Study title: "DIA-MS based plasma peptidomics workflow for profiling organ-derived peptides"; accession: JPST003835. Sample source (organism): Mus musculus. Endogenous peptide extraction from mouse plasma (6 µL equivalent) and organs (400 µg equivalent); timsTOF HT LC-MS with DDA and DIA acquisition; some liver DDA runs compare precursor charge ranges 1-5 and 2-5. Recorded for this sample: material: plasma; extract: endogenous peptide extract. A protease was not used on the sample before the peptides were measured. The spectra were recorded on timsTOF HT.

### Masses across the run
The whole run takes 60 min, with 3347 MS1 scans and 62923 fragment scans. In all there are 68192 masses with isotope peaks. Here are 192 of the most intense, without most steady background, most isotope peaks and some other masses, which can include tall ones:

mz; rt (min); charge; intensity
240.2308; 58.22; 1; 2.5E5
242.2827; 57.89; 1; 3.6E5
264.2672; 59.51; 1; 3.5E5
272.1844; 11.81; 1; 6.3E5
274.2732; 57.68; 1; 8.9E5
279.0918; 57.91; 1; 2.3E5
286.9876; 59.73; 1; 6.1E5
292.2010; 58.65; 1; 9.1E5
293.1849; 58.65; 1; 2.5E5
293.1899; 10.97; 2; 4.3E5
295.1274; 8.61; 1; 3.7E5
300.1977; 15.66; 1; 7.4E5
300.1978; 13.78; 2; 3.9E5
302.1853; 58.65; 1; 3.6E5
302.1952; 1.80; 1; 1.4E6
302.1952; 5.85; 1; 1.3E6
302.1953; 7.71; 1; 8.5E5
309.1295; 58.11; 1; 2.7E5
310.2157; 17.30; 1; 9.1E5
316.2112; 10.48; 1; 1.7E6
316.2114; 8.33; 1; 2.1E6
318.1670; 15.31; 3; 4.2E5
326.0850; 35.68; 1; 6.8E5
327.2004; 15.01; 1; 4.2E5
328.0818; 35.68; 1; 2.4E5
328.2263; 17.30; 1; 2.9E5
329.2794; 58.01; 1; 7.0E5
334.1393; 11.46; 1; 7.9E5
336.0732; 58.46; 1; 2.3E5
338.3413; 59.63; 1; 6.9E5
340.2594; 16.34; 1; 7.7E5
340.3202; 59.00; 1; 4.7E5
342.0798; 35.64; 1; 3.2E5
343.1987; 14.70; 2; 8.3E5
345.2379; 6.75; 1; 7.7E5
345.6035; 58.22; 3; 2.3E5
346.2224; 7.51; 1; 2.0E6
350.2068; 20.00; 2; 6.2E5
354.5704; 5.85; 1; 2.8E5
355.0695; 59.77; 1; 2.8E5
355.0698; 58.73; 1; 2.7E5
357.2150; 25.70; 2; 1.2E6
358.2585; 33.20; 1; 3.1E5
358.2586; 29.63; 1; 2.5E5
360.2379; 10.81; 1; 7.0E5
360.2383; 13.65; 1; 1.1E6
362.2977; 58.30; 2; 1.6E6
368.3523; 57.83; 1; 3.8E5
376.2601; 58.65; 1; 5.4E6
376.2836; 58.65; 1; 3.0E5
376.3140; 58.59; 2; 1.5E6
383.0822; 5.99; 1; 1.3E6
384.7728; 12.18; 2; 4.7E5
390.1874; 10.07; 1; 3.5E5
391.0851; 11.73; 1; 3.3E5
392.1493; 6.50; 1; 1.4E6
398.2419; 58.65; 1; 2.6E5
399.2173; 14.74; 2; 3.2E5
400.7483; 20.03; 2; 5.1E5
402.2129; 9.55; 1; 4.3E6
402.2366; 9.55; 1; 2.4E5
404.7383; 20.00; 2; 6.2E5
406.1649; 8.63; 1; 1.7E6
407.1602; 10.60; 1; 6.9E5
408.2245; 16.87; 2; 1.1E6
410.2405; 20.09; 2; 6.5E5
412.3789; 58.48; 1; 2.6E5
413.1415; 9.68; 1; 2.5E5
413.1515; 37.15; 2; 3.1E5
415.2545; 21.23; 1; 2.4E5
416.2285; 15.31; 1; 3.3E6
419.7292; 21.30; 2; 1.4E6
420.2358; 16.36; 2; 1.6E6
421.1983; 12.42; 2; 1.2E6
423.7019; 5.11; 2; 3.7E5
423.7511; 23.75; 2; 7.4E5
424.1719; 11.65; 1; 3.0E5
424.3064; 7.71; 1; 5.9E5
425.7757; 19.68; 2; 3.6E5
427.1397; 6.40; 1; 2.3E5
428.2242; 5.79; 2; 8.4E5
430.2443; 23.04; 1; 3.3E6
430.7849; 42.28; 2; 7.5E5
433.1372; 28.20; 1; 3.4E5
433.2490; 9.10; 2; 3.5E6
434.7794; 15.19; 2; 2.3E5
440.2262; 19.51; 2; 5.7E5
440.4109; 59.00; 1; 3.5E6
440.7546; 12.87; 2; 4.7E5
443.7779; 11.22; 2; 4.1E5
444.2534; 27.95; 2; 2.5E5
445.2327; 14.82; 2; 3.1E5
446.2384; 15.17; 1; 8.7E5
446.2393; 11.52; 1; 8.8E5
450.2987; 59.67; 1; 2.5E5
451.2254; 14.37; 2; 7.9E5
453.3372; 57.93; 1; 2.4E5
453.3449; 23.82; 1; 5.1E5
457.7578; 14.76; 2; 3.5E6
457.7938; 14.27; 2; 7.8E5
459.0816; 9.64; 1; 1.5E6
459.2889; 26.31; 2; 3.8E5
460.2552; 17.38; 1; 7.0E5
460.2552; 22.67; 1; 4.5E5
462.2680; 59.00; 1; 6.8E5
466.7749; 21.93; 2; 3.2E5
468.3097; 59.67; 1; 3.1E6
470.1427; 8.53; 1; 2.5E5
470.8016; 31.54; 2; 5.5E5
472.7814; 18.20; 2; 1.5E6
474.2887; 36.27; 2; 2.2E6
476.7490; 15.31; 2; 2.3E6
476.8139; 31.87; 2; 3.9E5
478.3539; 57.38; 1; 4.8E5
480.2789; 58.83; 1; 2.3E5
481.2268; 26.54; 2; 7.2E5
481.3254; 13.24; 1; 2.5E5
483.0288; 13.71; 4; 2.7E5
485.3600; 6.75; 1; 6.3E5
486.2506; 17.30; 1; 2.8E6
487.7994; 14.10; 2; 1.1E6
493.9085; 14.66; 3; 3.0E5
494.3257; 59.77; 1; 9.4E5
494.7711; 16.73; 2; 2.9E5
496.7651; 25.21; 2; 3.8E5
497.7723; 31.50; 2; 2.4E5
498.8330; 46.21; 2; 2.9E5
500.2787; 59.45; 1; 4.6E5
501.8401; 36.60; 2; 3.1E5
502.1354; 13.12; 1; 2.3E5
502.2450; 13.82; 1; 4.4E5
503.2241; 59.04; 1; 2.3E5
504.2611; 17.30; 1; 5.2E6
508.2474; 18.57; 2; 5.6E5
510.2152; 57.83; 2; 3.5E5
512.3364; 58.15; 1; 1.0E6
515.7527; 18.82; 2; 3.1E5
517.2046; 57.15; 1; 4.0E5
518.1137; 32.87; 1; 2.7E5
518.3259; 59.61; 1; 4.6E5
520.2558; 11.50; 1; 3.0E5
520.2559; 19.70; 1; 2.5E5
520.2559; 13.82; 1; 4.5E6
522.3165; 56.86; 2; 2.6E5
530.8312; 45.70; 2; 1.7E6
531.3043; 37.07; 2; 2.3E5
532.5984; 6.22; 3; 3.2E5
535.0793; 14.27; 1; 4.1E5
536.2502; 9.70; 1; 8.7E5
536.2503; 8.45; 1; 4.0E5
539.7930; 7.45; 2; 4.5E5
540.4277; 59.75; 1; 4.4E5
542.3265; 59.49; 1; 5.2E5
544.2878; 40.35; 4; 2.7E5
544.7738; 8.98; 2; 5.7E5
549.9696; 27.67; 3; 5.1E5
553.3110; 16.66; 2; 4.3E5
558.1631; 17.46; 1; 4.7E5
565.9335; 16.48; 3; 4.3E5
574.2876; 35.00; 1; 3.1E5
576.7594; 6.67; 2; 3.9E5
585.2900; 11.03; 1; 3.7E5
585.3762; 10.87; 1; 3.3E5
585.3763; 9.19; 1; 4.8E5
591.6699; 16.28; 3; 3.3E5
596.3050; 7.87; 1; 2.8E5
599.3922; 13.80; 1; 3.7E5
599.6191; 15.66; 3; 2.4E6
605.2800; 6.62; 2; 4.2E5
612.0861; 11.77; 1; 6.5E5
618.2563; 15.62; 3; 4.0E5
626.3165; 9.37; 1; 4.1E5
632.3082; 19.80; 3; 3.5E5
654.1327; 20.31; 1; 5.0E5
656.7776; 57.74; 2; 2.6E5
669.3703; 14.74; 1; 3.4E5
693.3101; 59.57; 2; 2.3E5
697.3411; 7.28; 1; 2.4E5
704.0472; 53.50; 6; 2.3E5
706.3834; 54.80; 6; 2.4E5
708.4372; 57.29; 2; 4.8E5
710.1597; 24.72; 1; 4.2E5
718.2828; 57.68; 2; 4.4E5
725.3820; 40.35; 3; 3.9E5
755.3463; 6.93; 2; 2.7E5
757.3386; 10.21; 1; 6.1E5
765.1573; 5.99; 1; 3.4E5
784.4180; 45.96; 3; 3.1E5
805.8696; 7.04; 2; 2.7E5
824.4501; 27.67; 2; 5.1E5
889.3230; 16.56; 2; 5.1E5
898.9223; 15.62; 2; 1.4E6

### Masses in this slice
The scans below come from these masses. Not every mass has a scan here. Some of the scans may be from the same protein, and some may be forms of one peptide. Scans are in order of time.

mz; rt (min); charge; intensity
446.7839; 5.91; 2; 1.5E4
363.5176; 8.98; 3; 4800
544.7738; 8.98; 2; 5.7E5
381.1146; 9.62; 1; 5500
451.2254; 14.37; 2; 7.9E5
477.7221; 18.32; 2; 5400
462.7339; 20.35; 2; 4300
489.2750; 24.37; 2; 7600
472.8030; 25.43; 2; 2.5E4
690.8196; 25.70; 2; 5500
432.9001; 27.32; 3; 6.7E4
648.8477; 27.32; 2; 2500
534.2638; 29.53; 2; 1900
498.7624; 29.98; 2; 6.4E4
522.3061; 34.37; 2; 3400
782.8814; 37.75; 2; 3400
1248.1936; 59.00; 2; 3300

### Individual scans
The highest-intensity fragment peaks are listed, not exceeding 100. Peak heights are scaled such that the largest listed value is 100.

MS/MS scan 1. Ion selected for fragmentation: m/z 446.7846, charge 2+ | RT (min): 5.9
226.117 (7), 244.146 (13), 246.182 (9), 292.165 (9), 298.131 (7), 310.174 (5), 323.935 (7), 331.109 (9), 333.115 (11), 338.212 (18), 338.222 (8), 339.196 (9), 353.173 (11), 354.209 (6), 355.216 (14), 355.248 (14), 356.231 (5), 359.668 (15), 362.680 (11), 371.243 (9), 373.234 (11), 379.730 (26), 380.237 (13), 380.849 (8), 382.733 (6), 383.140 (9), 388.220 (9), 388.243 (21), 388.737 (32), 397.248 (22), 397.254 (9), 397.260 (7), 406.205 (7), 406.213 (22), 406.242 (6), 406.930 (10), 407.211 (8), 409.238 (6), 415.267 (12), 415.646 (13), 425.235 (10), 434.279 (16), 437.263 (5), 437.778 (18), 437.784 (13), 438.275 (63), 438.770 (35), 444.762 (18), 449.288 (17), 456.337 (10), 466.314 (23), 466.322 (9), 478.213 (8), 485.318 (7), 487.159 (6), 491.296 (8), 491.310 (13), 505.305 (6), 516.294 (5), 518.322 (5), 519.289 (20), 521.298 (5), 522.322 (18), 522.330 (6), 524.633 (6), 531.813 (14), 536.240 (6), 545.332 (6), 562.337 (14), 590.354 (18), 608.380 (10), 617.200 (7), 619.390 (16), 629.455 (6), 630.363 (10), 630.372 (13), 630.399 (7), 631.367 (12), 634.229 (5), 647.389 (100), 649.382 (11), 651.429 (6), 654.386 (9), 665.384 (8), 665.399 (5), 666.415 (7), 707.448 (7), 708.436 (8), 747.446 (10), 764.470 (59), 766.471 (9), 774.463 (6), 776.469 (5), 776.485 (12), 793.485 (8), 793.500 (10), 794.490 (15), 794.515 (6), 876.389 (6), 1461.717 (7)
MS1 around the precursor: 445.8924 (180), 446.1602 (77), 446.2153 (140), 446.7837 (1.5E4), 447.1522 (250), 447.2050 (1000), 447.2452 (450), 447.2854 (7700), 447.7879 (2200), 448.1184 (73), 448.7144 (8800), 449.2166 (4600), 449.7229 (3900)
Fragment assignments: 246.182 (y2) | 522.330 (y4) | 707.448 (y6) | 764.470 (y7) | 382.733 (y7++) | 371.243 (b4) | 647.389 (b6) | 388.243 (b7++) | 505.305 (y4-NH3) | 747.446 (y7-NH3) | 226.117 (b3-NH3) | 466.314 (b5-H2O) | 630.363 (b6-NH3) | 379.730 (b7-NH3++) | 437.778 (precursor-H2O++) | 438.275 (precursor-NH3++) | 356.231 (int GGKI)
Likeliest peptide: KGGKIYKV, 99%
Source protein: Rab GDP dissociation inhibitor alpha (Gdi1, P50396) (or a close relative)

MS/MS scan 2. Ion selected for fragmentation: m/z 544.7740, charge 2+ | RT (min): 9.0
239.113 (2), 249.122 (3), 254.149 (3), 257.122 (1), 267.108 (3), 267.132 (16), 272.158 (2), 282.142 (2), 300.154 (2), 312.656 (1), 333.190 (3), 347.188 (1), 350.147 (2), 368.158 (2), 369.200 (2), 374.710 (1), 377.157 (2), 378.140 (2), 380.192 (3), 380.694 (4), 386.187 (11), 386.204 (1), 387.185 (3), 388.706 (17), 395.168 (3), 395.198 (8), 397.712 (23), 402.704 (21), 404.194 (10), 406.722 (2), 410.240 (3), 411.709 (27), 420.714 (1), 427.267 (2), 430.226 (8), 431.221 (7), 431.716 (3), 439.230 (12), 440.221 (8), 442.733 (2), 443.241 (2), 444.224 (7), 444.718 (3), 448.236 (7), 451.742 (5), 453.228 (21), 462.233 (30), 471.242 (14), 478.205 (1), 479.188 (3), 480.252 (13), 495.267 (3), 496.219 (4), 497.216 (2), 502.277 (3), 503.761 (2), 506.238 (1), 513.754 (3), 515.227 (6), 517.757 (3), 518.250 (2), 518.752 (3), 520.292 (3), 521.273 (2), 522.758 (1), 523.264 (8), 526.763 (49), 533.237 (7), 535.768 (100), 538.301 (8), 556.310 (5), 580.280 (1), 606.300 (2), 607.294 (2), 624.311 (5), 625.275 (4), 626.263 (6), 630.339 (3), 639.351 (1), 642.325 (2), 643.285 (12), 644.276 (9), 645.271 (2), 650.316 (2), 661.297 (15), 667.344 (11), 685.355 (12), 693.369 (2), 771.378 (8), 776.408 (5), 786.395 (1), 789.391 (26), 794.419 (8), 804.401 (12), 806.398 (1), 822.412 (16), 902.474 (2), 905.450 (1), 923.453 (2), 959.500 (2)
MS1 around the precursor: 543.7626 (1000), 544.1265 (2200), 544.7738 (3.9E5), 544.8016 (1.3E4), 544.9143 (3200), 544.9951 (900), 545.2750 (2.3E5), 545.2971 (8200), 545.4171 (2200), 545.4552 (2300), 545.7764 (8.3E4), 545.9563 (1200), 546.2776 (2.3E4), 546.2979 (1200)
Fragment assignments: 267.132 (y2) | 404.194 (y3) | 533.237 (y4) | 661.297 (y5) | 789.391 (y6) | 395.198 (y6++) | 902.474 (y7) | 451.742 (y7++) | 959.500 (y8) | 480.252 (y8++) | 300.154 (b3) | 556.310 (b5) | 685.355 (b6) | 822.412 (b7) | 411.709 (b7++) | 923.453 (b8) | 462.233 (b8++) | 249.122 (y2-H2O) | 386.187 (y3-H2O) | 515.227 (y4-H2O) | 643.285 (y5-H2O) | 644.276 (y5-NH3) | 771.378 (y6-H2O) | 442.733 (y7-H2O++) | 471.242 (y8-H2O++) | 282.142 (b3-H2O) | 410.240 (b4-H2O) | 538.301 (b5-H2O) | 667.344 (b6-H2O) | 804.401 (b7-H2O) | 402.704 (b7-H2O++) | 905.450 (b8-H2O) | 453.228 (b8-H2O++) | 272.158 (a3) | 794.419 (a7) | 535.768 (precursor-H2O++) | 239.113 (int HT) | 267.108 (int EH) | 350.147 (int EHT-H2O) | 368.158 (int EHT) | 377.157 (int QEH-H2O) | 386.204 (int KQE) | 395.168 (int QEH) | 427.267 (int GIKQ) | 496.219 (int QEHT) | 523.264 (int KQEH)
Likeliest peptide: EGIKQEHTF, 99%
Source protein: Murinoglobulin-1 (Mug1, P28665) (or a close relative)

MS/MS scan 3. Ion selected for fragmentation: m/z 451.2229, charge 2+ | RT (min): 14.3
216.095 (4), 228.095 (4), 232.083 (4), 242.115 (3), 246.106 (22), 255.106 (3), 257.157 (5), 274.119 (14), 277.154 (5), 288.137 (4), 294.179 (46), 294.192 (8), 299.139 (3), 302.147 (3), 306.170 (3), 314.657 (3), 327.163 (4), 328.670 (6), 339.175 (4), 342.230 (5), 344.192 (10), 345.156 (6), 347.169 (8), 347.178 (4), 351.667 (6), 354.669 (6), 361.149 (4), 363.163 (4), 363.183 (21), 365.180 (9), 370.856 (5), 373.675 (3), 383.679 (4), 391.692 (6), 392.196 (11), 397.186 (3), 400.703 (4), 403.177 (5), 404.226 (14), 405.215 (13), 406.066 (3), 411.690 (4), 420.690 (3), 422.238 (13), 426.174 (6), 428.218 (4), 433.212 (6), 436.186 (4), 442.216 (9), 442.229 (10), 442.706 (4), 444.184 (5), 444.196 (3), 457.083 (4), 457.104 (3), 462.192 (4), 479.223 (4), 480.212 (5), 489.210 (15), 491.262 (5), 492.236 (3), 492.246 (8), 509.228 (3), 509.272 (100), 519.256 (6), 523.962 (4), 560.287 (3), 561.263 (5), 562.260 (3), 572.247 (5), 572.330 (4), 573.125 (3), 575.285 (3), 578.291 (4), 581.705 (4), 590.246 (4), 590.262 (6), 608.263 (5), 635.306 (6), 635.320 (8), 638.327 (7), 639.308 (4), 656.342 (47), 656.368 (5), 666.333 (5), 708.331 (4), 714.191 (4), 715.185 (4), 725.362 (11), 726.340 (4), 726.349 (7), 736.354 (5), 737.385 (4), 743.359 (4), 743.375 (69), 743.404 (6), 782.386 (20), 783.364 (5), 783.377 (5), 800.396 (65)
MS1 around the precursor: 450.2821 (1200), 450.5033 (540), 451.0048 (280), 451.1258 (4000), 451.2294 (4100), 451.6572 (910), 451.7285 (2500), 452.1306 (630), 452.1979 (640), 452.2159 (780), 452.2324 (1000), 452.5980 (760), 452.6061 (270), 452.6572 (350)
Fragment assignments: 294.179 (y2) | 422.238 (y3) | 509.272 (y4) | 656.342 (y5) | 328.670 (y5++) | 743.375 (y6) | 800.396 (y7) | 400.703 (y7++) | 246.106 (b3) | 480.212 (b5) | 608.263 (b6) | 736.354 (b7) | 277.154 (y2-NH3) | 404.226 (y3-H2O) | 405.215 (y3-NH3) | 491.262 (y4-H2O) | 492.246 (y4-NH3) | 638.327 (y5-H2O) | 639.308 (y5-NH3) | 725.362 (y6-H2O) | 726.349 (y6-NH3) | 363.183 (y6-H2O++) | 782.386 (y7-H2O) | 783.364 (y7-NH3) | 391.692 (y7-H2O++) | 228.095 (b3-H2O) | 462.192 (b5-H2O) | 590.262 (b6-H2O) | 442.216 (precursor-H2O++) | 442.706 (precursor-NH3++) | 344.192 (int SQK) | 345.156 (int FSQ-H2O) | 363.163 (int FSQ)
Likeliest peptide: TGSFSQKF, 99%
Source protein: Murinoglobulin-1 (Mug1, P28665) (or a close relative)

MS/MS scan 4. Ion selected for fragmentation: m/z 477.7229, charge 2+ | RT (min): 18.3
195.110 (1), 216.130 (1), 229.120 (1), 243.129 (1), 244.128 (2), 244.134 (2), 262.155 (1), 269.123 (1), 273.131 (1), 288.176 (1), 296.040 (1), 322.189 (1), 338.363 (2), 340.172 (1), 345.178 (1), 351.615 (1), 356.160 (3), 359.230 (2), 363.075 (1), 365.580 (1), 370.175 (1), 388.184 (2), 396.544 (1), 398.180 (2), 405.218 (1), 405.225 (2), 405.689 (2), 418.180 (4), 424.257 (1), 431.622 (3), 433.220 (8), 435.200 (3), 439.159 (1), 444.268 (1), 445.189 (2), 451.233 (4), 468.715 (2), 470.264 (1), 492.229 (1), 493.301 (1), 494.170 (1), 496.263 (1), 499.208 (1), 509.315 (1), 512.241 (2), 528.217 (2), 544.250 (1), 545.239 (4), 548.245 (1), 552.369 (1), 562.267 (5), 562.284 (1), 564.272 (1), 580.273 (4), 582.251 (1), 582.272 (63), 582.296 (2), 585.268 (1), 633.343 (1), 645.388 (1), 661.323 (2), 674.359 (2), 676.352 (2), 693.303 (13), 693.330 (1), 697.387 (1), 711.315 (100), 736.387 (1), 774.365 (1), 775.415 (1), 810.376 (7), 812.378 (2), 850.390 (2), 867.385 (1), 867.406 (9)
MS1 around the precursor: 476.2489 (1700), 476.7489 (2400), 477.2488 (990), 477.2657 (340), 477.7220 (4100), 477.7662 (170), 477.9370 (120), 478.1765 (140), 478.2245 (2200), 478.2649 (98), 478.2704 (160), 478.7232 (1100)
Fragment assignments: 435.200 (y3) | 582.272 (y4) | 711.315 (y5) | 356.160 (y5++) | 810.376 (y6) | 405.689 (y6++) | 867.406 (y7) | 244.128 (b3) | 676.352 (b6) | 418.180 (y3-NH3) | 693.303 (y5-H2O) | 850.390 (y7-NH3) | 216.130 (a3) | 468.715 (precursor-H2O++) | 229.120 (int VE) | 433.220 (int EFR)
Likeliest peptide: SGVEFREM, 99%
Source protein: Transcriptional regulator ATRX (Atrx, Q61687)

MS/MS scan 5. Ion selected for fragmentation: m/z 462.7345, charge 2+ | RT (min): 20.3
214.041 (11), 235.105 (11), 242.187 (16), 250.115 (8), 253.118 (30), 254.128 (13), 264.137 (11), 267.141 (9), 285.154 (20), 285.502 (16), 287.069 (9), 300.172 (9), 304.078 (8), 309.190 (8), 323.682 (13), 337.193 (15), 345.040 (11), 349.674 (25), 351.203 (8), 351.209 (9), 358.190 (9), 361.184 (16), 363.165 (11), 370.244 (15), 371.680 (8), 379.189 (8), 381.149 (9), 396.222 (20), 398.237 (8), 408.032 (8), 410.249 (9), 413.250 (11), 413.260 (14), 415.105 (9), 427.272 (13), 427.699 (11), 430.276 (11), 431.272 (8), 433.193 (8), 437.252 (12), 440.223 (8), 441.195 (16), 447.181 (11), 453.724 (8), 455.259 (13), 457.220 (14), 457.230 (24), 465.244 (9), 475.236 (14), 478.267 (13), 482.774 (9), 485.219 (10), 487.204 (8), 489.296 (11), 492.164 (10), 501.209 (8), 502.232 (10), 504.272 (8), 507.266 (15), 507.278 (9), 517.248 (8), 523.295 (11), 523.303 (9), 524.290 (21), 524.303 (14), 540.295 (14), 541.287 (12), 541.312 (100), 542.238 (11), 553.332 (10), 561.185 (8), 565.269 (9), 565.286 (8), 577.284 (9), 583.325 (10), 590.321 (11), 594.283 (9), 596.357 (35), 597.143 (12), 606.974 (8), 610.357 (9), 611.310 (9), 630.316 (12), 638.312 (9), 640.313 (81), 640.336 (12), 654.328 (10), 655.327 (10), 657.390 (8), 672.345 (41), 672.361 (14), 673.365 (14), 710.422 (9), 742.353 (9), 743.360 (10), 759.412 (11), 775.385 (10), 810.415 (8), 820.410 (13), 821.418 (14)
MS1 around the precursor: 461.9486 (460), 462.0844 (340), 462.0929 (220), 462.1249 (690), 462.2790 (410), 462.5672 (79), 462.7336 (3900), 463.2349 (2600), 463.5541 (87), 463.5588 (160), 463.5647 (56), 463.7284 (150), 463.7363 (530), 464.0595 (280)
Fragment assignments: 253.118 (y2) | 640.313 (y5) | 810.415 (y7) | 285.154 (b3) | 413.250 (b4) | 541.312 (b5) | 672.345 (b6) | 235.105 (y2-H2O) | 267.141 (b3-H2O) | 396.222 (b4-NH3) | 523.295 (b5-H2O) | 524.290 (b5-NH3) | 654.328 (b6-H2O) | 655.327 (b6-NH3) | 742.353 (b7-NH3) | 371.680 (b7-NH3++) | 453.724 (precursor-H2O++) | 370.244 (int LKQ)
Likeliest peptide: NGLKQMSF, 90%
Source protein: Murinoglobulin-1 (Mug1, P28665) (or a close relative)

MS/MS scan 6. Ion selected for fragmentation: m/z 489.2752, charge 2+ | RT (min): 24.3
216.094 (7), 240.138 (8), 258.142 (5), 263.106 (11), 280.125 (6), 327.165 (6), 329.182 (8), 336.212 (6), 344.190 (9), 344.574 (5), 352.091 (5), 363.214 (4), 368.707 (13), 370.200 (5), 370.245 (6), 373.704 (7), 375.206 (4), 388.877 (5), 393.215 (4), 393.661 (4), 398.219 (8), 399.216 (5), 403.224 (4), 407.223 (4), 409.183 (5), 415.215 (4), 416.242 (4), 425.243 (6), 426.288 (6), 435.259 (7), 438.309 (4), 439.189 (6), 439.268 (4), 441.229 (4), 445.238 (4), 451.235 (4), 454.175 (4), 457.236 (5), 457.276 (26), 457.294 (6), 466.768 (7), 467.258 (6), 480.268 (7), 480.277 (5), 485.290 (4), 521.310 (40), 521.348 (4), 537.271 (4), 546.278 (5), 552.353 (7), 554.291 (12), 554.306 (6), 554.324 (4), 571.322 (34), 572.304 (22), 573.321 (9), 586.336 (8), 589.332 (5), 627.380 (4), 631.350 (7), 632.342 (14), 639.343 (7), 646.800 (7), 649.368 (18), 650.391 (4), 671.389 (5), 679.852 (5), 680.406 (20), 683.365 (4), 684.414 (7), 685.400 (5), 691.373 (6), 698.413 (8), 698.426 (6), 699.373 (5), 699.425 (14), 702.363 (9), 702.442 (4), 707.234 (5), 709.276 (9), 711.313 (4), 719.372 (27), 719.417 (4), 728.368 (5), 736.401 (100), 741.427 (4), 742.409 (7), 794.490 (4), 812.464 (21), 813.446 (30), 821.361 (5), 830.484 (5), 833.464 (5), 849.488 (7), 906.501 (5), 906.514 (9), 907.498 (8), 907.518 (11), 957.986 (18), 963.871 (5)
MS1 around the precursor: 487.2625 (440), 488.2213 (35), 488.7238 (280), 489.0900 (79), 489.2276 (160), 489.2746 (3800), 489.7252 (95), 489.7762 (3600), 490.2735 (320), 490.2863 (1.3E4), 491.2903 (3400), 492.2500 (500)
Fragment assignments: 280.125 (y2) | 393.215 (y3) | 521.310 (y4) | 649.368 (y5) | 736.401 (y6) | 368.707 (y6++) | 849.488 (y7) | 425.243 (y7++) | 906.501 (y8) | 329.182 (b4) | 457.236 (b5) | 698.426 (b7) | 812.464 (b8) | 263.106 (y2-NH3) | 375.206 (y3-H2O) | 632.342 (y5-NH3) | 719.372 (y6-NH3) | 416.242 (y7-H2O++) | 445.238 (y8-NH3++) | 680.406 (b7-H2O) | 398.219 (b8-NH3++) | 480.268 (precursor-H2O++) | 370.245 (int QKL) | 457.276 (int LSQK)
Likeliest peptide: AGLSQKLNF, 99%
Source protein: Mediator of RNA polymerase II transcription subunit 10 (Med10, Q9CXU0)

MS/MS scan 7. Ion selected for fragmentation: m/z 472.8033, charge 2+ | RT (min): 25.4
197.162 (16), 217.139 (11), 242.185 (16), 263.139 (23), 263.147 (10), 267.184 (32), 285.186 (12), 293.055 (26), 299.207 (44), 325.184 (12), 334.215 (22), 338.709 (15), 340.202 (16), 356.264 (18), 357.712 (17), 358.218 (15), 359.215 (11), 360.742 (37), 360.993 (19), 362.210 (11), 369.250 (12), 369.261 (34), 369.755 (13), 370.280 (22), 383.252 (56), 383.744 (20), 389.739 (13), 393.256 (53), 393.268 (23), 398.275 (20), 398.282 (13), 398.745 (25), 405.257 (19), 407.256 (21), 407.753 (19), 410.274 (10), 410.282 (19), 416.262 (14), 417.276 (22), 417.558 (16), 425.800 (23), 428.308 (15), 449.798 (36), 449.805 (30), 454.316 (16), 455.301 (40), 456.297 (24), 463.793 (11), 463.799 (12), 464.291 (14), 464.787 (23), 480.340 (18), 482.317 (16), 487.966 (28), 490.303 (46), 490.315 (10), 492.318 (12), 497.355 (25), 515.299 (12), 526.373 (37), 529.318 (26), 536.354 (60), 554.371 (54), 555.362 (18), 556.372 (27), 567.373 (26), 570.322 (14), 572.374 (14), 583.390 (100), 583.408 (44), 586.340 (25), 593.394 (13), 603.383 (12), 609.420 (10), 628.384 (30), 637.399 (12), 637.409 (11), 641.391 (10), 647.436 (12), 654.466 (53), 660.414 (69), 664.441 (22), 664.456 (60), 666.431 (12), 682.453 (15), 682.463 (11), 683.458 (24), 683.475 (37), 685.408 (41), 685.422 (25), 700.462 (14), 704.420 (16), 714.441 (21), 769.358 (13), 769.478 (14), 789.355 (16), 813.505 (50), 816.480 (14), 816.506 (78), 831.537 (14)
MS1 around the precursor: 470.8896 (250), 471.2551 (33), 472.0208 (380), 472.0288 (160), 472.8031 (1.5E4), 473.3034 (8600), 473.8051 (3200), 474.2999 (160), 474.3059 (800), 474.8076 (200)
Fragment assignments: 263.139 (y2) | 362.210 (y3) | 490.303 (y4) | 603.383 (y5) | 660.414 (y6) | 816.506 (y8) | 455.301 (b5) | 583.390 (b6) | 682.463 (b7) | 813.505 (b8) | 407.256 (b8++) | 267.184 (b3-H2O) | 325.184 (b4-NH3) | 664.456 (b7-H2O) | 398.745 (b8-NH3++) | 654.466 (a7) | 463.799 (precursor-H2O++) | 464.291 (precursor-NH3++) | 299.207 (int GLK) | 359.215 (int KVM) | 398.275 (int VGLK)
Likeliest peptide: KGVGLKVMI, 99%
Source protein: Sorbitol dehydrogenase (Sord, Q64442)

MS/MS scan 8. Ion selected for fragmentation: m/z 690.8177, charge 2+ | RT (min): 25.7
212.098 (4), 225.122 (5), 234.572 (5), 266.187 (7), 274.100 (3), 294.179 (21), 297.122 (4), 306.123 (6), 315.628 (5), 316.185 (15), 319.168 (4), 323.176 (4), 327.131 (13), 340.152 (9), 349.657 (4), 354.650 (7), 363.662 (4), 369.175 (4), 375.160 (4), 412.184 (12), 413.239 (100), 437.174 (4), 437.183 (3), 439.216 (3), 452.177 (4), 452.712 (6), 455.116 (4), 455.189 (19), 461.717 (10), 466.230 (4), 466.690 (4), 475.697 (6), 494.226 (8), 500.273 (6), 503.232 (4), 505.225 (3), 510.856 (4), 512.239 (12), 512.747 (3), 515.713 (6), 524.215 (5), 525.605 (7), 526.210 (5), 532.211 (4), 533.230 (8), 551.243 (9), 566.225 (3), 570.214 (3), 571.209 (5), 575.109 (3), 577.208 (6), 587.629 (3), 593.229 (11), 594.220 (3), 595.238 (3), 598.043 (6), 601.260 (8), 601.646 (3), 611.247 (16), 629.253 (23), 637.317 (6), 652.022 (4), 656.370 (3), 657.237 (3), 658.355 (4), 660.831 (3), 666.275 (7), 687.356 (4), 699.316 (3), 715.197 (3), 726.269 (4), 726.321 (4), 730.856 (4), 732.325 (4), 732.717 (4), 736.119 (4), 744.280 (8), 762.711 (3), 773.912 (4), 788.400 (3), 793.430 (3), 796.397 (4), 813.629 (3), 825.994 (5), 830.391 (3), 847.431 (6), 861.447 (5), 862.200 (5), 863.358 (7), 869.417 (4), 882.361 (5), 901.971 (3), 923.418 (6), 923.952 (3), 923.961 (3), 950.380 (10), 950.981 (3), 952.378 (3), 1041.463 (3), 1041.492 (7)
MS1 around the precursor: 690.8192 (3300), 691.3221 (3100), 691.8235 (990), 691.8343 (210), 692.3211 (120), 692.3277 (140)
Fragment assignments: 316.185 (y3) | 413.239 (y4) | 500.273 (y5) | 830.391 (y8) | 1041.492 (y11) | 225.122 (b2) | 340.152 (b3) | 494.226 (b5) | 551.243 (b6) | 666.275 (b7) | 533.230 (b6-H2O) | 863.358 (b9-H2O) | 950.380 (b10-H2O) | 466.230 (a5) | 294.179 (int PPV) | 327.131 (int DPGG) | 369.175 (int SSPP) | 455.189 (int PGGDQ)
Likeliest peptide: [Gln->pyro-Glu]-QLDPGGDQSSPPVT, 99%
Source protein: Integrin alpha-3 (Itga3, Q62470)

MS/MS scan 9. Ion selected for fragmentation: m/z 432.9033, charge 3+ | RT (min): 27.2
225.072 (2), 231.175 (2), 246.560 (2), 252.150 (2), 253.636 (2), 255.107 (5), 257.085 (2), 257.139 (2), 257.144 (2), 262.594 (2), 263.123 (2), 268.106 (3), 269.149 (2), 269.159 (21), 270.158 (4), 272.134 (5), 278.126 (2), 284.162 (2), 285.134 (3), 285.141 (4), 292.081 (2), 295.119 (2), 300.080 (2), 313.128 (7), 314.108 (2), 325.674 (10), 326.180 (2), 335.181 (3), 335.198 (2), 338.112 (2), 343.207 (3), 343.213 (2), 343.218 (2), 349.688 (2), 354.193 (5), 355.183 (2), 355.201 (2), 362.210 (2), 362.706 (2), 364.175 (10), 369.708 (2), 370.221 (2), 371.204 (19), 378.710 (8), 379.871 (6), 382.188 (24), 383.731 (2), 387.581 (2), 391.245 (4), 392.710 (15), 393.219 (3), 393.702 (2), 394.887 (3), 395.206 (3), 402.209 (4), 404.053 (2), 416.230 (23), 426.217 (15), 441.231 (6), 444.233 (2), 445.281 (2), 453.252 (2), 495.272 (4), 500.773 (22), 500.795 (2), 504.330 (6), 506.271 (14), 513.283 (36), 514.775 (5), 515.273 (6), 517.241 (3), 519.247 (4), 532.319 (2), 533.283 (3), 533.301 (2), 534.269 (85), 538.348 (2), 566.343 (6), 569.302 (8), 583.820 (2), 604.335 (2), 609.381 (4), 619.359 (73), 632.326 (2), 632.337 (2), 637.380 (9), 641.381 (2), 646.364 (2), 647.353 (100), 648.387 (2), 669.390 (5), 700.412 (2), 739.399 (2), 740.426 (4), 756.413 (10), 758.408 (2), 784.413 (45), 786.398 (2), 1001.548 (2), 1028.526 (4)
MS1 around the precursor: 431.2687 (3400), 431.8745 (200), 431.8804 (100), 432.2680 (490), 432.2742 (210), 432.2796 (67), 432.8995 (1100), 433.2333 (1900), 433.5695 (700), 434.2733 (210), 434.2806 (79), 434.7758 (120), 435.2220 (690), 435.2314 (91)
Fragment assignments: 269.159 (y2) | 416.230 (y3) | 513.283 (y4) | 257.144 (y4++) | 325.674 (y5++) | 272.134 (b2) | 371.204 (b3) | 534.269 (b4) | 647.353 (b5) | 784.413 (b6) | 392.710 (b6++) | 441.231 (b7++) | 1028.526 (b8) | 514.775 (b8++) | 495.272 (y4-H2O) | 255.107 (b2-NH3) | 517.241 (b4-NH3) | 343.207 (a3) | 506.271 (a4) | 619.359 (a5) | 756.413 (a6) | 257.139 (int FH-CO) | 285.134 (int FH) | 382.188 (int HPF) | 519.247 (int HPFH) | 515.273 (b8++ iso1)
Likeliest peptide: DRVYIHPFHL, 99%
Source protein: Angiotensinogen (Agt, P11859)

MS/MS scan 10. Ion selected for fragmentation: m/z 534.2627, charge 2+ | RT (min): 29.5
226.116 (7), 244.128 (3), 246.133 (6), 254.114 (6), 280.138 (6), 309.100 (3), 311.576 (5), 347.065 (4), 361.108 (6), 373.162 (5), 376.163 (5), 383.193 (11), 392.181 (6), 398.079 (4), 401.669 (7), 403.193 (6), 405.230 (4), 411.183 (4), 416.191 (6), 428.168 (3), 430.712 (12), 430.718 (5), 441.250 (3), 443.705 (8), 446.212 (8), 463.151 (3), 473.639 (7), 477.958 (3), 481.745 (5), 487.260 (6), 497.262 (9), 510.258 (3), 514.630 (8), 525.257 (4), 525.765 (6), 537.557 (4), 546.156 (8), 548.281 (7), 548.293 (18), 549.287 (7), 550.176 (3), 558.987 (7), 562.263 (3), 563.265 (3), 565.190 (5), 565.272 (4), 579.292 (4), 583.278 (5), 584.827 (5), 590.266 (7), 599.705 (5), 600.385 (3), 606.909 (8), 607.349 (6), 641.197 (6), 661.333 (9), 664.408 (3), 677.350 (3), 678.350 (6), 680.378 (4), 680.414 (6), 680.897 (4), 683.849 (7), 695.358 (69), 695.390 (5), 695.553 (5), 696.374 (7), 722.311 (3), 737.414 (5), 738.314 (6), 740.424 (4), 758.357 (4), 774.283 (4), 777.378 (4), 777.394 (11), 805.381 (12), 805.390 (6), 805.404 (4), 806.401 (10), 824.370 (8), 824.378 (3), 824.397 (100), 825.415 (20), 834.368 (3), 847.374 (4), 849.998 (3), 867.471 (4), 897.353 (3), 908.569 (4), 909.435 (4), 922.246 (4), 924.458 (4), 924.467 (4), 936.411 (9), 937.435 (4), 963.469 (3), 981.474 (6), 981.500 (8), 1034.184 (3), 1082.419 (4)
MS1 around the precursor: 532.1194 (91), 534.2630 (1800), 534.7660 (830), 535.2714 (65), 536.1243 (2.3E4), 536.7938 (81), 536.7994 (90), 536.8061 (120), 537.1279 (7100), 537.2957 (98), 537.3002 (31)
Against scan 4, this peptide measures about 113.08 Da heavier. Recurring here: scan 4's b3. Moved by the same mass: that scan's y3 to 548.281 (y4 here), y4 to 695.358 (y5 here), y5 to 824.397 (y6 here).
Fragment assignments: 392.181 (y3) | 548.281 (y4) | 695.358 (y5) | 824.397 (y6) | 244.128 (b3) | 373.162 (b4) | 805.381 (b7) | 403.193 (b7++) | 936.411 (b8) | 677.350 (y5-H2O) | 963.469 (y8-NH3) | 481.745 (y8-H2O++) | 226.116 (b3-H2O) | 777.378 (a7) | 525.257 (precursor-H2O++)
Likeliest peptide: SGVEFREML, 99%
Source protein: Transcriptional regulator ATRX (Atrx, Q61687)

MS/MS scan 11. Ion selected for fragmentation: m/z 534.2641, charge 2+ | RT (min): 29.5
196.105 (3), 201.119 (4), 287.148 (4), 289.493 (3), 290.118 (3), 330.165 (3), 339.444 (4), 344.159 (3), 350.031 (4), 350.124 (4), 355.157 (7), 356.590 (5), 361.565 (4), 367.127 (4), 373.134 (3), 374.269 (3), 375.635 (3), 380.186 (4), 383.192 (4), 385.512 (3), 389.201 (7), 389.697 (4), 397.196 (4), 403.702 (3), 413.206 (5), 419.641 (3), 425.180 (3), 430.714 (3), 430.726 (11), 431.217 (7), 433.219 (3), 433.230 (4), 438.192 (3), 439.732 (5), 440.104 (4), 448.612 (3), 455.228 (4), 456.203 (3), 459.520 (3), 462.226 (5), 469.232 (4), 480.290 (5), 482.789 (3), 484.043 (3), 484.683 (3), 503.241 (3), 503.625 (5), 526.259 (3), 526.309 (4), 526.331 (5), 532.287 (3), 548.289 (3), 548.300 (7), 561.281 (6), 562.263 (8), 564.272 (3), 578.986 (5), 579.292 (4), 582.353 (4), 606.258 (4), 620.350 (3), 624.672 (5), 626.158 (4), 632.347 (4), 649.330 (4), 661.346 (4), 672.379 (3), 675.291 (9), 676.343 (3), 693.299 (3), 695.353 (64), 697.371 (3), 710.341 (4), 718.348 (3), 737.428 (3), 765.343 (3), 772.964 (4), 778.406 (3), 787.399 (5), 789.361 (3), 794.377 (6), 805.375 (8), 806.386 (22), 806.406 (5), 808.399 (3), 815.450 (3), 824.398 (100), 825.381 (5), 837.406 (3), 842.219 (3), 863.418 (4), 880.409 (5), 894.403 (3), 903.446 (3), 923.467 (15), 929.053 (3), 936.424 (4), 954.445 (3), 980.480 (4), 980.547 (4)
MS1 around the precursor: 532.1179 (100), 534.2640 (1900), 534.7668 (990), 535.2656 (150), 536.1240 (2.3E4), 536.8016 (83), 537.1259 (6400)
Same precursor as scan 10 and at about the same time. Recurring here: scan 10's b7, b8, y4, y5 and y6.
Fragment assignments: 548.289 (y4) | 695.353 (y5) | 824.398 (y6) | 923.467 (y7) | 980.480 (y8) | 676.343 (b6) | 805.375 (b7) | 936.424 (b8) | 806.386 (y6-H2O) | 403.702 (y6-H2O++) | 355.157 (b4-H2O) | 330.165 (b6-NH3++) | 433.219 (int EFR) | 532.287 (int VEFR) | 562.263 (int EFRE)
Likeliest peptide: SGVEFREML, 99%
Source protein: Transcriptional regulator ATRX (Atrx, Q61687)

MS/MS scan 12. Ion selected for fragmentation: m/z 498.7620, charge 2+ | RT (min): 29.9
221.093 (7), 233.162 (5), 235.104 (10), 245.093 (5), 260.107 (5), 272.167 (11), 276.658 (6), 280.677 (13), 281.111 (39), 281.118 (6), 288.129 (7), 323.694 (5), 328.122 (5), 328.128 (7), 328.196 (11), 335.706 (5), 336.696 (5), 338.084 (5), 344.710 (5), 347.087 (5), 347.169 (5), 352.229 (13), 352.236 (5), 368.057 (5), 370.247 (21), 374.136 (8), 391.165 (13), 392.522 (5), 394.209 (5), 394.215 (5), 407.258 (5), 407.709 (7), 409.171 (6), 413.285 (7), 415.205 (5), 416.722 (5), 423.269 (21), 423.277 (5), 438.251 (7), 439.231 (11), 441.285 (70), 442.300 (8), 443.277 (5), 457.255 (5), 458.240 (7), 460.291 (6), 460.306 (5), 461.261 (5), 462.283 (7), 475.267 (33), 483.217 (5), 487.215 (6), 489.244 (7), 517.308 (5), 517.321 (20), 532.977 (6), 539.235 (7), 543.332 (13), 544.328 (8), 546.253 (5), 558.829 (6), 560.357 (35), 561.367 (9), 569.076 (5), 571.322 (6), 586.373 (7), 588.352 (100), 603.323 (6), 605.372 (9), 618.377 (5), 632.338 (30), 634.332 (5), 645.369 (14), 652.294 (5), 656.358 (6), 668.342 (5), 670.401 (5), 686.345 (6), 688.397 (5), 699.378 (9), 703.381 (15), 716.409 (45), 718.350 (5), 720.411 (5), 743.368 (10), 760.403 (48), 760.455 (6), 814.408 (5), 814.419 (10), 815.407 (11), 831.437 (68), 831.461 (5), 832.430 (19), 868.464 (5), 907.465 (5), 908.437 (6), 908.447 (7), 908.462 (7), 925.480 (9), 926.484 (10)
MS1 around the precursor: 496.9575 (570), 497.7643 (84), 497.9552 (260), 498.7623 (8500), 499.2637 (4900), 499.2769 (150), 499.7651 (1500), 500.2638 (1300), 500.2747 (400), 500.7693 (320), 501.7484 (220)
Fragment assignments: 281.111 (y2) | 409.171 (y3) | 868.464 (y7) | 925.480 (y8) | 328.196 (b4) | 441.285 (b5) | 588.352 (b6) | 716.409 (b7) | 831.437 (b8) | 391.165 (y3-H2O) | 652.294 (y5-NH3) | 907.465 (y8-H2O) | 908.447 (y8-NH3) | 423.269 (b5-H2O) | 571.322 (b6-NH3) | 699.378 (b7-NH3) | 814.408 (b8-NH3) | 407.709 (b8-NH3++) | 413.285 (a5) | 560.357 (a6) | 370.247 (int GAKL) | 460.291 (int AKLF) | 926.484 (y8 iso1)
Likeliest peptide: AGAKLFQDF, 99%
Source protein: Transcriptional regulator ATRX (Atrx, Q61687)

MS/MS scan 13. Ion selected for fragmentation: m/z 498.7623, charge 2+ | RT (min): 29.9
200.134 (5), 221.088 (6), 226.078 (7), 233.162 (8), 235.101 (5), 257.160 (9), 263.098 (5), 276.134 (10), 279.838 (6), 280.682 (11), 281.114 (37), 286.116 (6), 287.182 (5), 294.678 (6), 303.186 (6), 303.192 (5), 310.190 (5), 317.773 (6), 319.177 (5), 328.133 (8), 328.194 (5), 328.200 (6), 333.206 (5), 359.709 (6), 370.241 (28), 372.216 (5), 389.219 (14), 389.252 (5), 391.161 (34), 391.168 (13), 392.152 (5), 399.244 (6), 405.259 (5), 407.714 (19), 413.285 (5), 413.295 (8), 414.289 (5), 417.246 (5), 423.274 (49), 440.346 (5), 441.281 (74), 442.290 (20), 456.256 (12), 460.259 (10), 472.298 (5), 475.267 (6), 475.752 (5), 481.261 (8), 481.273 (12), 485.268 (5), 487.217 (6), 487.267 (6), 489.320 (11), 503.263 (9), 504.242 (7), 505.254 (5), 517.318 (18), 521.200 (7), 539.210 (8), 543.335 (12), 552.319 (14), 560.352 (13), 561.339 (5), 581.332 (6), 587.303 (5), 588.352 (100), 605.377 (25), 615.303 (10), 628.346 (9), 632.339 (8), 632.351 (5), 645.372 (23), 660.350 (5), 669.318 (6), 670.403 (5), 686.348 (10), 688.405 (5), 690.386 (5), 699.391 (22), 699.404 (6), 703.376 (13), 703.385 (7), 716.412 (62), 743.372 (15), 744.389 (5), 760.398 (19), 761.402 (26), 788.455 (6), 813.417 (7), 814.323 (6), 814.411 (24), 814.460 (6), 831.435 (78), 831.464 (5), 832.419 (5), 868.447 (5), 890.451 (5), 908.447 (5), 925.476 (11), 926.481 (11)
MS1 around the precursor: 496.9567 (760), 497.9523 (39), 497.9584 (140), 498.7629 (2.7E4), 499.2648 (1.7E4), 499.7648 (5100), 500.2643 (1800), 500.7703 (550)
Same precursor as scan 12 and at about the same time. Recurring here: scan 12's b4, b5, b6, b7, b8, y2, y7 and y8.
Fragment assignments: 281.114 (y2) | 669.318 (y5) | 868.447 (y7) | 925.476 (y8) | 328.200 (b4) | 441.281 (b5) | 588.352 (b6) | 294.678 (b6++) | 716.412 (b7) | 831.435 (b8) | 263.098 (y2-H2O) | 391.161 (y3-H2O) | 392.152 (y3-NH3) | 539.210 (y4-NH3) | 908.447 (y8-NH3) | 310.190 (b4-H2O) | 423.274 (b5-H2O) | 699.391 (b7-NH3) | 813.417 (b8-H2O) | 814.411 (b8-NH3) | 407.714 (b8-NH3++) | 413.285 (a5) | 560.352 (a6) | 257.160 (int GAK) | 276.134 (int FQ) | 389.219 (int LFQ) | 389.252 (int KLF) | 504.242 (int LFQD) | 926.481 (y8 iso1)
Likeliest peptide: AGAKLFQDF, 99%
Source protein: Transcriptional regulator ATRX (Atrx, Q61687)

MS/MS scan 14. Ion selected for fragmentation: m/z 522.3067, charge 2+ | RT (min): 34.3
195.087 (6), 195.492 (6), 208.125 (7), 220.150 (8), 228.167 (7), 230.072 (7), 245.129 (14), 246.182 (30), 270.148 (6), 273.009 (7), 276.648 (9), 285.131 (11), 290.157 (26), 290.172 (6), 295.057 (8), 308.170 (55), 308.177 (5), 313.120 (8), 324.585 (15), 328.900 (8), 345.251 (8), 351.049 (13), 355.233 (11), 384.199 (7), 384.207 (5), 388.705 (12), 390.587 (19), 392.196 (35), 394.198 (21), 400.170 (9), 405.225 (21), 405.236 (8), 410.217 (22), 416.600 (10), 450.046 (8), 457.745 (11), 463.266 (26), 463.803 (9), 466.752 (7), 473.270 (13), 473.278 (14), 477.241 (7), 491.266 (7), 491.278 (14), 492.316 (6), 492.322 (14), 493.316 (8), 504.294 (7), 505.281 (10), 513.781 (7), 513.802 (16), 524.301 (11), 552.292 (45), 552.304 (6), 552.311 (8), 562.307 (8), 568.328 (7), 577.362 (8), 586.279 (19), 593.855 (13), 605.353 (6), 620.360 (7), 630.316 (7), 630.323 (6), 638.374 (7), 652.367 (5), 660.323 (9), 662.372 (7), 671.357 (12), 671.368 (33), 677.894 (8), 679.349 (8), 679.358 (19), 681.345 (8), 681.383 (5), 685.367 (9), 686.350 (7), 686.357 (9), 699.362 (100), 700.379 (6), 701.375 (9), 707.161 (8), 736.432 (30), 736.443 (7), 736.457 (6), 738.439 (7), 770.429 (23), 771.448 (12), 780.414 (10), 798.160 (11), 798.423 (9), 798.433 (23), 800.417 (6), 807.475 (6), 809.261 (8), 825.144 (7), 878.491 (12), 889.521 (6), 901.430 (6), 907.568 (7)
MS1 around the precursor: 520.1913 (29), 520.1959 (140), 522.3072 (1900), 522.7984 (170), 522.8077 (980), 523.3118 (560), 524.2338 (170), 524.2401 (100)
Fragment assignments: 246.182 (y2) | 345.251 (y3) | 492.316 (y4) | 736.443 (y6) | 195.087 (b2) | 308.170 (b3) | 405.225 (b4) | 552.292 (b5) | 276.648 (b5++) | 699.362 (b6) | 798.433 (b7) | 889.521 (y8-NH3) | 290.157 (b3-H2O) | 681.345 (b6-H2O) | 780.414 (b7-H2O) | 524.301 (a5) | 671.368 (a6) | 513.802 (precursor-NH3++) | 392.196 (int PFF) | 491.266 (int PFFV) | 505.281 (int IPFF)
Likeliest peptide: HGIPFFVKV, 99%
Source protein: Murinoglobulin-1 (Mug1, P28665) (or a close relative)

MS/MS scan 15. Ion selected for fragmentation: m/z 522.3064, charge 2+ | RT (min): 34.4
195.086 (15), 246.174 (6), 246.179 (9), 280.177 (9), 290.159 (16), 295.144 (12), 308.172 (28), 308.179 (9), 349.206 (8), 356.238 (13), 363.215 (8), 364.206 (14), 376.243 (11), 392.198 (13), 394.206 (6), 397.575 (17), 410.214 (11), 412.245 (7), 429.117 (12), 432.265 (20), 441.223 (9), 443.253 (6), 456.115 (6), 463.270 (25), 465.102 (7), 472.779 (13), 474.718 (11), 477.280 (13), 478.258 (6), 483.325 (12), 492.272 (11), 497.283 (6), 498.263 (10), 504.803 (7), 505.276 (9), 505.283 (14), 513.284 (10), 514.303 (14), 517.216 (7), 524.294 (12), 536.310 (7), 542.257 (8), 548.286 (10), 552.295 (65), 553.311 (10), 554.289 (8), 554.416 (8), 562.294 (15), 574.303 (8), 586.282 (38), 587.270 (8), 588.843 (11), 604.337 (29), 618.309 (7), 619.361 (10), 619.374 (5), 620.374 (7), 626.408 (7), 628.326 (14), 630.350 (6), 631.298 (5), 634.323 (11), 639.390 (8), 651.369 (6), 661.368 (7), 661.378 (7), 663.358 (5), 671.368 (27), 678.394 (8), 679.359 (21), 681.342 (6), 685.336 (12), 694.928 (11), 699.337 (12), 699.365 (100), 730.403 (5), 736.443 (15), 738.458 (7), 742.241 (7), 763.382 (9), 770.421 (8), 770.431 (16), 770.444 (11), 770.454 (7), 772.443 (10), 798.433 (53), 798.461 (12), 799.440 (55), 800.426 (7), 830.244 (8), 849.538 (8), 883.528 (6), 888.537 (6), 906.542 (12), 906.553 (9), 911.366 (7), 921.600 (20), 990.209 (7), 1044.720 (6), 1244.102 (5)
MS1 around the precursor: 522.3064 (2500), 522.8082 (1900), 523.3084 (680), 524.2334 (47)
Same precursor as scan 14 and at about the same time. Recurring here: scan 14's b2, b3, b5, b6, b7, y2 and y6.
Fragment assignments: 246.179 (y2) | 639.390 (y5) | 736.443 (y6) | 849.538 (y7) | 906.542 (y8) | 195.086 (b2) | 308.172 (b3) | 552.295 (b5) | 699.365 (b6) | 798.433 (b7) | 290.159 (b3-H2O) | 681.342 (b6-H2O) | 280.177 (a3) | 671.368 (a6) | 392.198 (int PFF) | 505.283 (int IPFF) | 619.361 (int PFFVK)
Likeliest peptide: HGIPFFVKV, 99%
Source protein: Murinoglobulin-1 (Mug1, P28665) (or a close relative)

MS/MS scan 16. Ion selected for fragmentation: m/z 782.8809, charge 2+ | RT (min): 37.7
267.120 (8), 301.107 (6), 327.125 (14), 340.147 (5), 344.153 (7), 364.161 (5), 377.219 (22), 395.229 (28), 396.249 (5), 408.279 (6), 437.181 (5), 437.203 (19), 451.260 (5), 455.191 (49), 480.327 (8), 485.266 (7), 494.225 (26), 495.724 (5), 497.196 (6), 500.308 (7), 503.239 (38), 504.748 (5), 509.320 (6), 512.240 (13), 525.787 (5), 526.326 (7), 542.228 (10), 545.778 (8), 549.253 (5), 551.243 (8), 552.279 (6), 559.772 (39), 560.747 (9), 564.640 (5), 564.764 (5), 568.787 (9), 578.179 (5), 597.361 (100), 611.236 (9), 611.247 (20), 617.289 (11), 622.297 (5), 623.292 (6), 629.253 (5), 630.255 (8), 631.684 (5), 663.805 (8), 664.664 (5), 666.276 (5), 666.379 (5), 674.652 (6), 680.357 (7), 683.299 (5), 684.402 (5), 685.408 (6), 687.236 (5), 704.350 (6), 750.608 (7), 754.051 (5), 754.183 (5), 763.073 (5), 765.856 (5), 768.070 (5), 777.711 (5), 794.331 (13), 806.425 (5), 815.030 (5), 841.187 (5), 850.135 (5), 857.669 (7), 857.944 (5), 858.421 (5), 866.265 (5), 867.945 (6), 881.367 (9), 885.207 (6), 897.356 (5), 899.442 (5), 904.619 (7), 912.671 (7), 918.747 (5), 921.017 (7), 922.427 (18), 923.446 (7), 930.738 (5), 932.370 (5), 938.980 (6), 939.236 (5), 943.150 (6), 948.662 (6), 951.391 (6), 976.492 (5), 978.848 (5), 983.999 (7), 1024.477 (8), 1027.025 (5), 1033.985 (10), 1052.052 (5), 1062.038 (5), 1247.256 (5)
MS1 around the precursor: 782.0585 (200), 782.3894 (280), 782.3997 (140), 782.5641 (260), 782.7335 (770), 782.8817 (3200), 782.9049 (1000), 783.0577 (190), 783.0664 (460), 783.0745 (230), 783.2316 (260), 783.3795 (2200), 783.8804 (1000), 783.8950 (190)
Compared with scan 8, the neutral mass is about 184.13 Da heavier. Recurring here: scan 8's b3, b5, b6 and b7. Shifted by that mass: that scan's y3 to 500.308 (y5 here), y4 to 597.361 (y6 here), y5 to 684.402 (y7 here).
Fragment assignments: 500.308 (y5) | 597.361 (y6) | 684.402 (y7) | 340.147 (b3) | 437.203 (b4) | 494.225 (b5) | 551.243 (b6) | 666.276 (b7) | 794.331 (b8) | 881.367 (b9) | 666.379 (y7-H2O) | 395.229 (int PPVT) | 455.191 (int PGGDQ)
Likeliest peptide: [Gln->pyro-Glu]-QLDPGGDQSSPPVTLA, 99%
Source protein: Integrin alpha-3 (Itga3, Q62470)

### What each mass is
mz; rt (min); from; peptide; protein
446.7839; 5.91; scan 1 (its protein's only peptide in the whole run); KGGKIYKV; Gdi1 (or a close relative) (rests on one peptide)
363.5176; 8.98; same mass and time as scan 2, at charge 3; EGIKQEHTF; Mug1 (or a close relative)
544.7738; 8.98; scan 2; EGIKQEHTF; Mug1 (or a close relative)
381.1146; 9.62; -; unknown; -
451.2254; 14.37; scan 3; TGSFSQKF; Mug1 (or a close relative)
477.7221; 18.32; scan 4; SGVEFREM; Atrx
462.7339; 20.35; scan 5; NGLKQMSF; Mug1 (or a close relative)
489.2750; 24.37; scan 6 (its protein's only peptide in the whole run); AGLSQKLNF; Med10 (rests on one peptide)
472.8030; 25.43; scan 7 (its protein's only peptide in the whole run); KGVGLKVMI; Sord (rests on one peptide)
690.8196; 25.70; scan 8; [Gln->pyro-Glu]-QLDPGGDQSSPPVT; Itga3
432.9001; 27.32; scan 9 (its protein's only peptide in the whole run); DRVYIHPFHL; Agt (rests on one peptide)
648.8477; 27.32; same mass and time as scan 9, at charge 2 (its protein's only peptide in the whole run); DRVYIHPFHL; Agt (rests on one peptide)
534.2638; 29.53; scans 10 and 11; SGVEFREML; Atrx
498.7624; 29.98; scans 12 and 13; AGAKLFQDF; Atrx
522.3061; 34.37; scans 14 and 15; HGIPFFVKV; Mug1 (or a close relative)
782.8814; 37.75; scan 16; [Gln->pyro-Glu]-QLDPGGDQSSPPVTLA; Itga3
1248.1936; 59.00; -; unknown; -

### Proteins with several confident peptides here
- Scans 2, 3, 5, 14 and 15: 4 peptides of Murinoglobulin-1 (Mug1, P28665). These scans cover residues 185-192, 351-359, 910-918 and 1285-1292 of its 1476 residues. Each could also come from a close relative.
- Scans 4, 10, 11, 12 and 13: 3 peptides of Transcriptional regulator ATRX (Atrx, Q61687). These scans cover residues 882-890 and 1853-1861 of its 2476 residues.
- Scans 8 and 16: 2 peptides of Integrin alpha-3 (Itga3, Q62470). These scans cover residues 878-893 of its 1053 residues.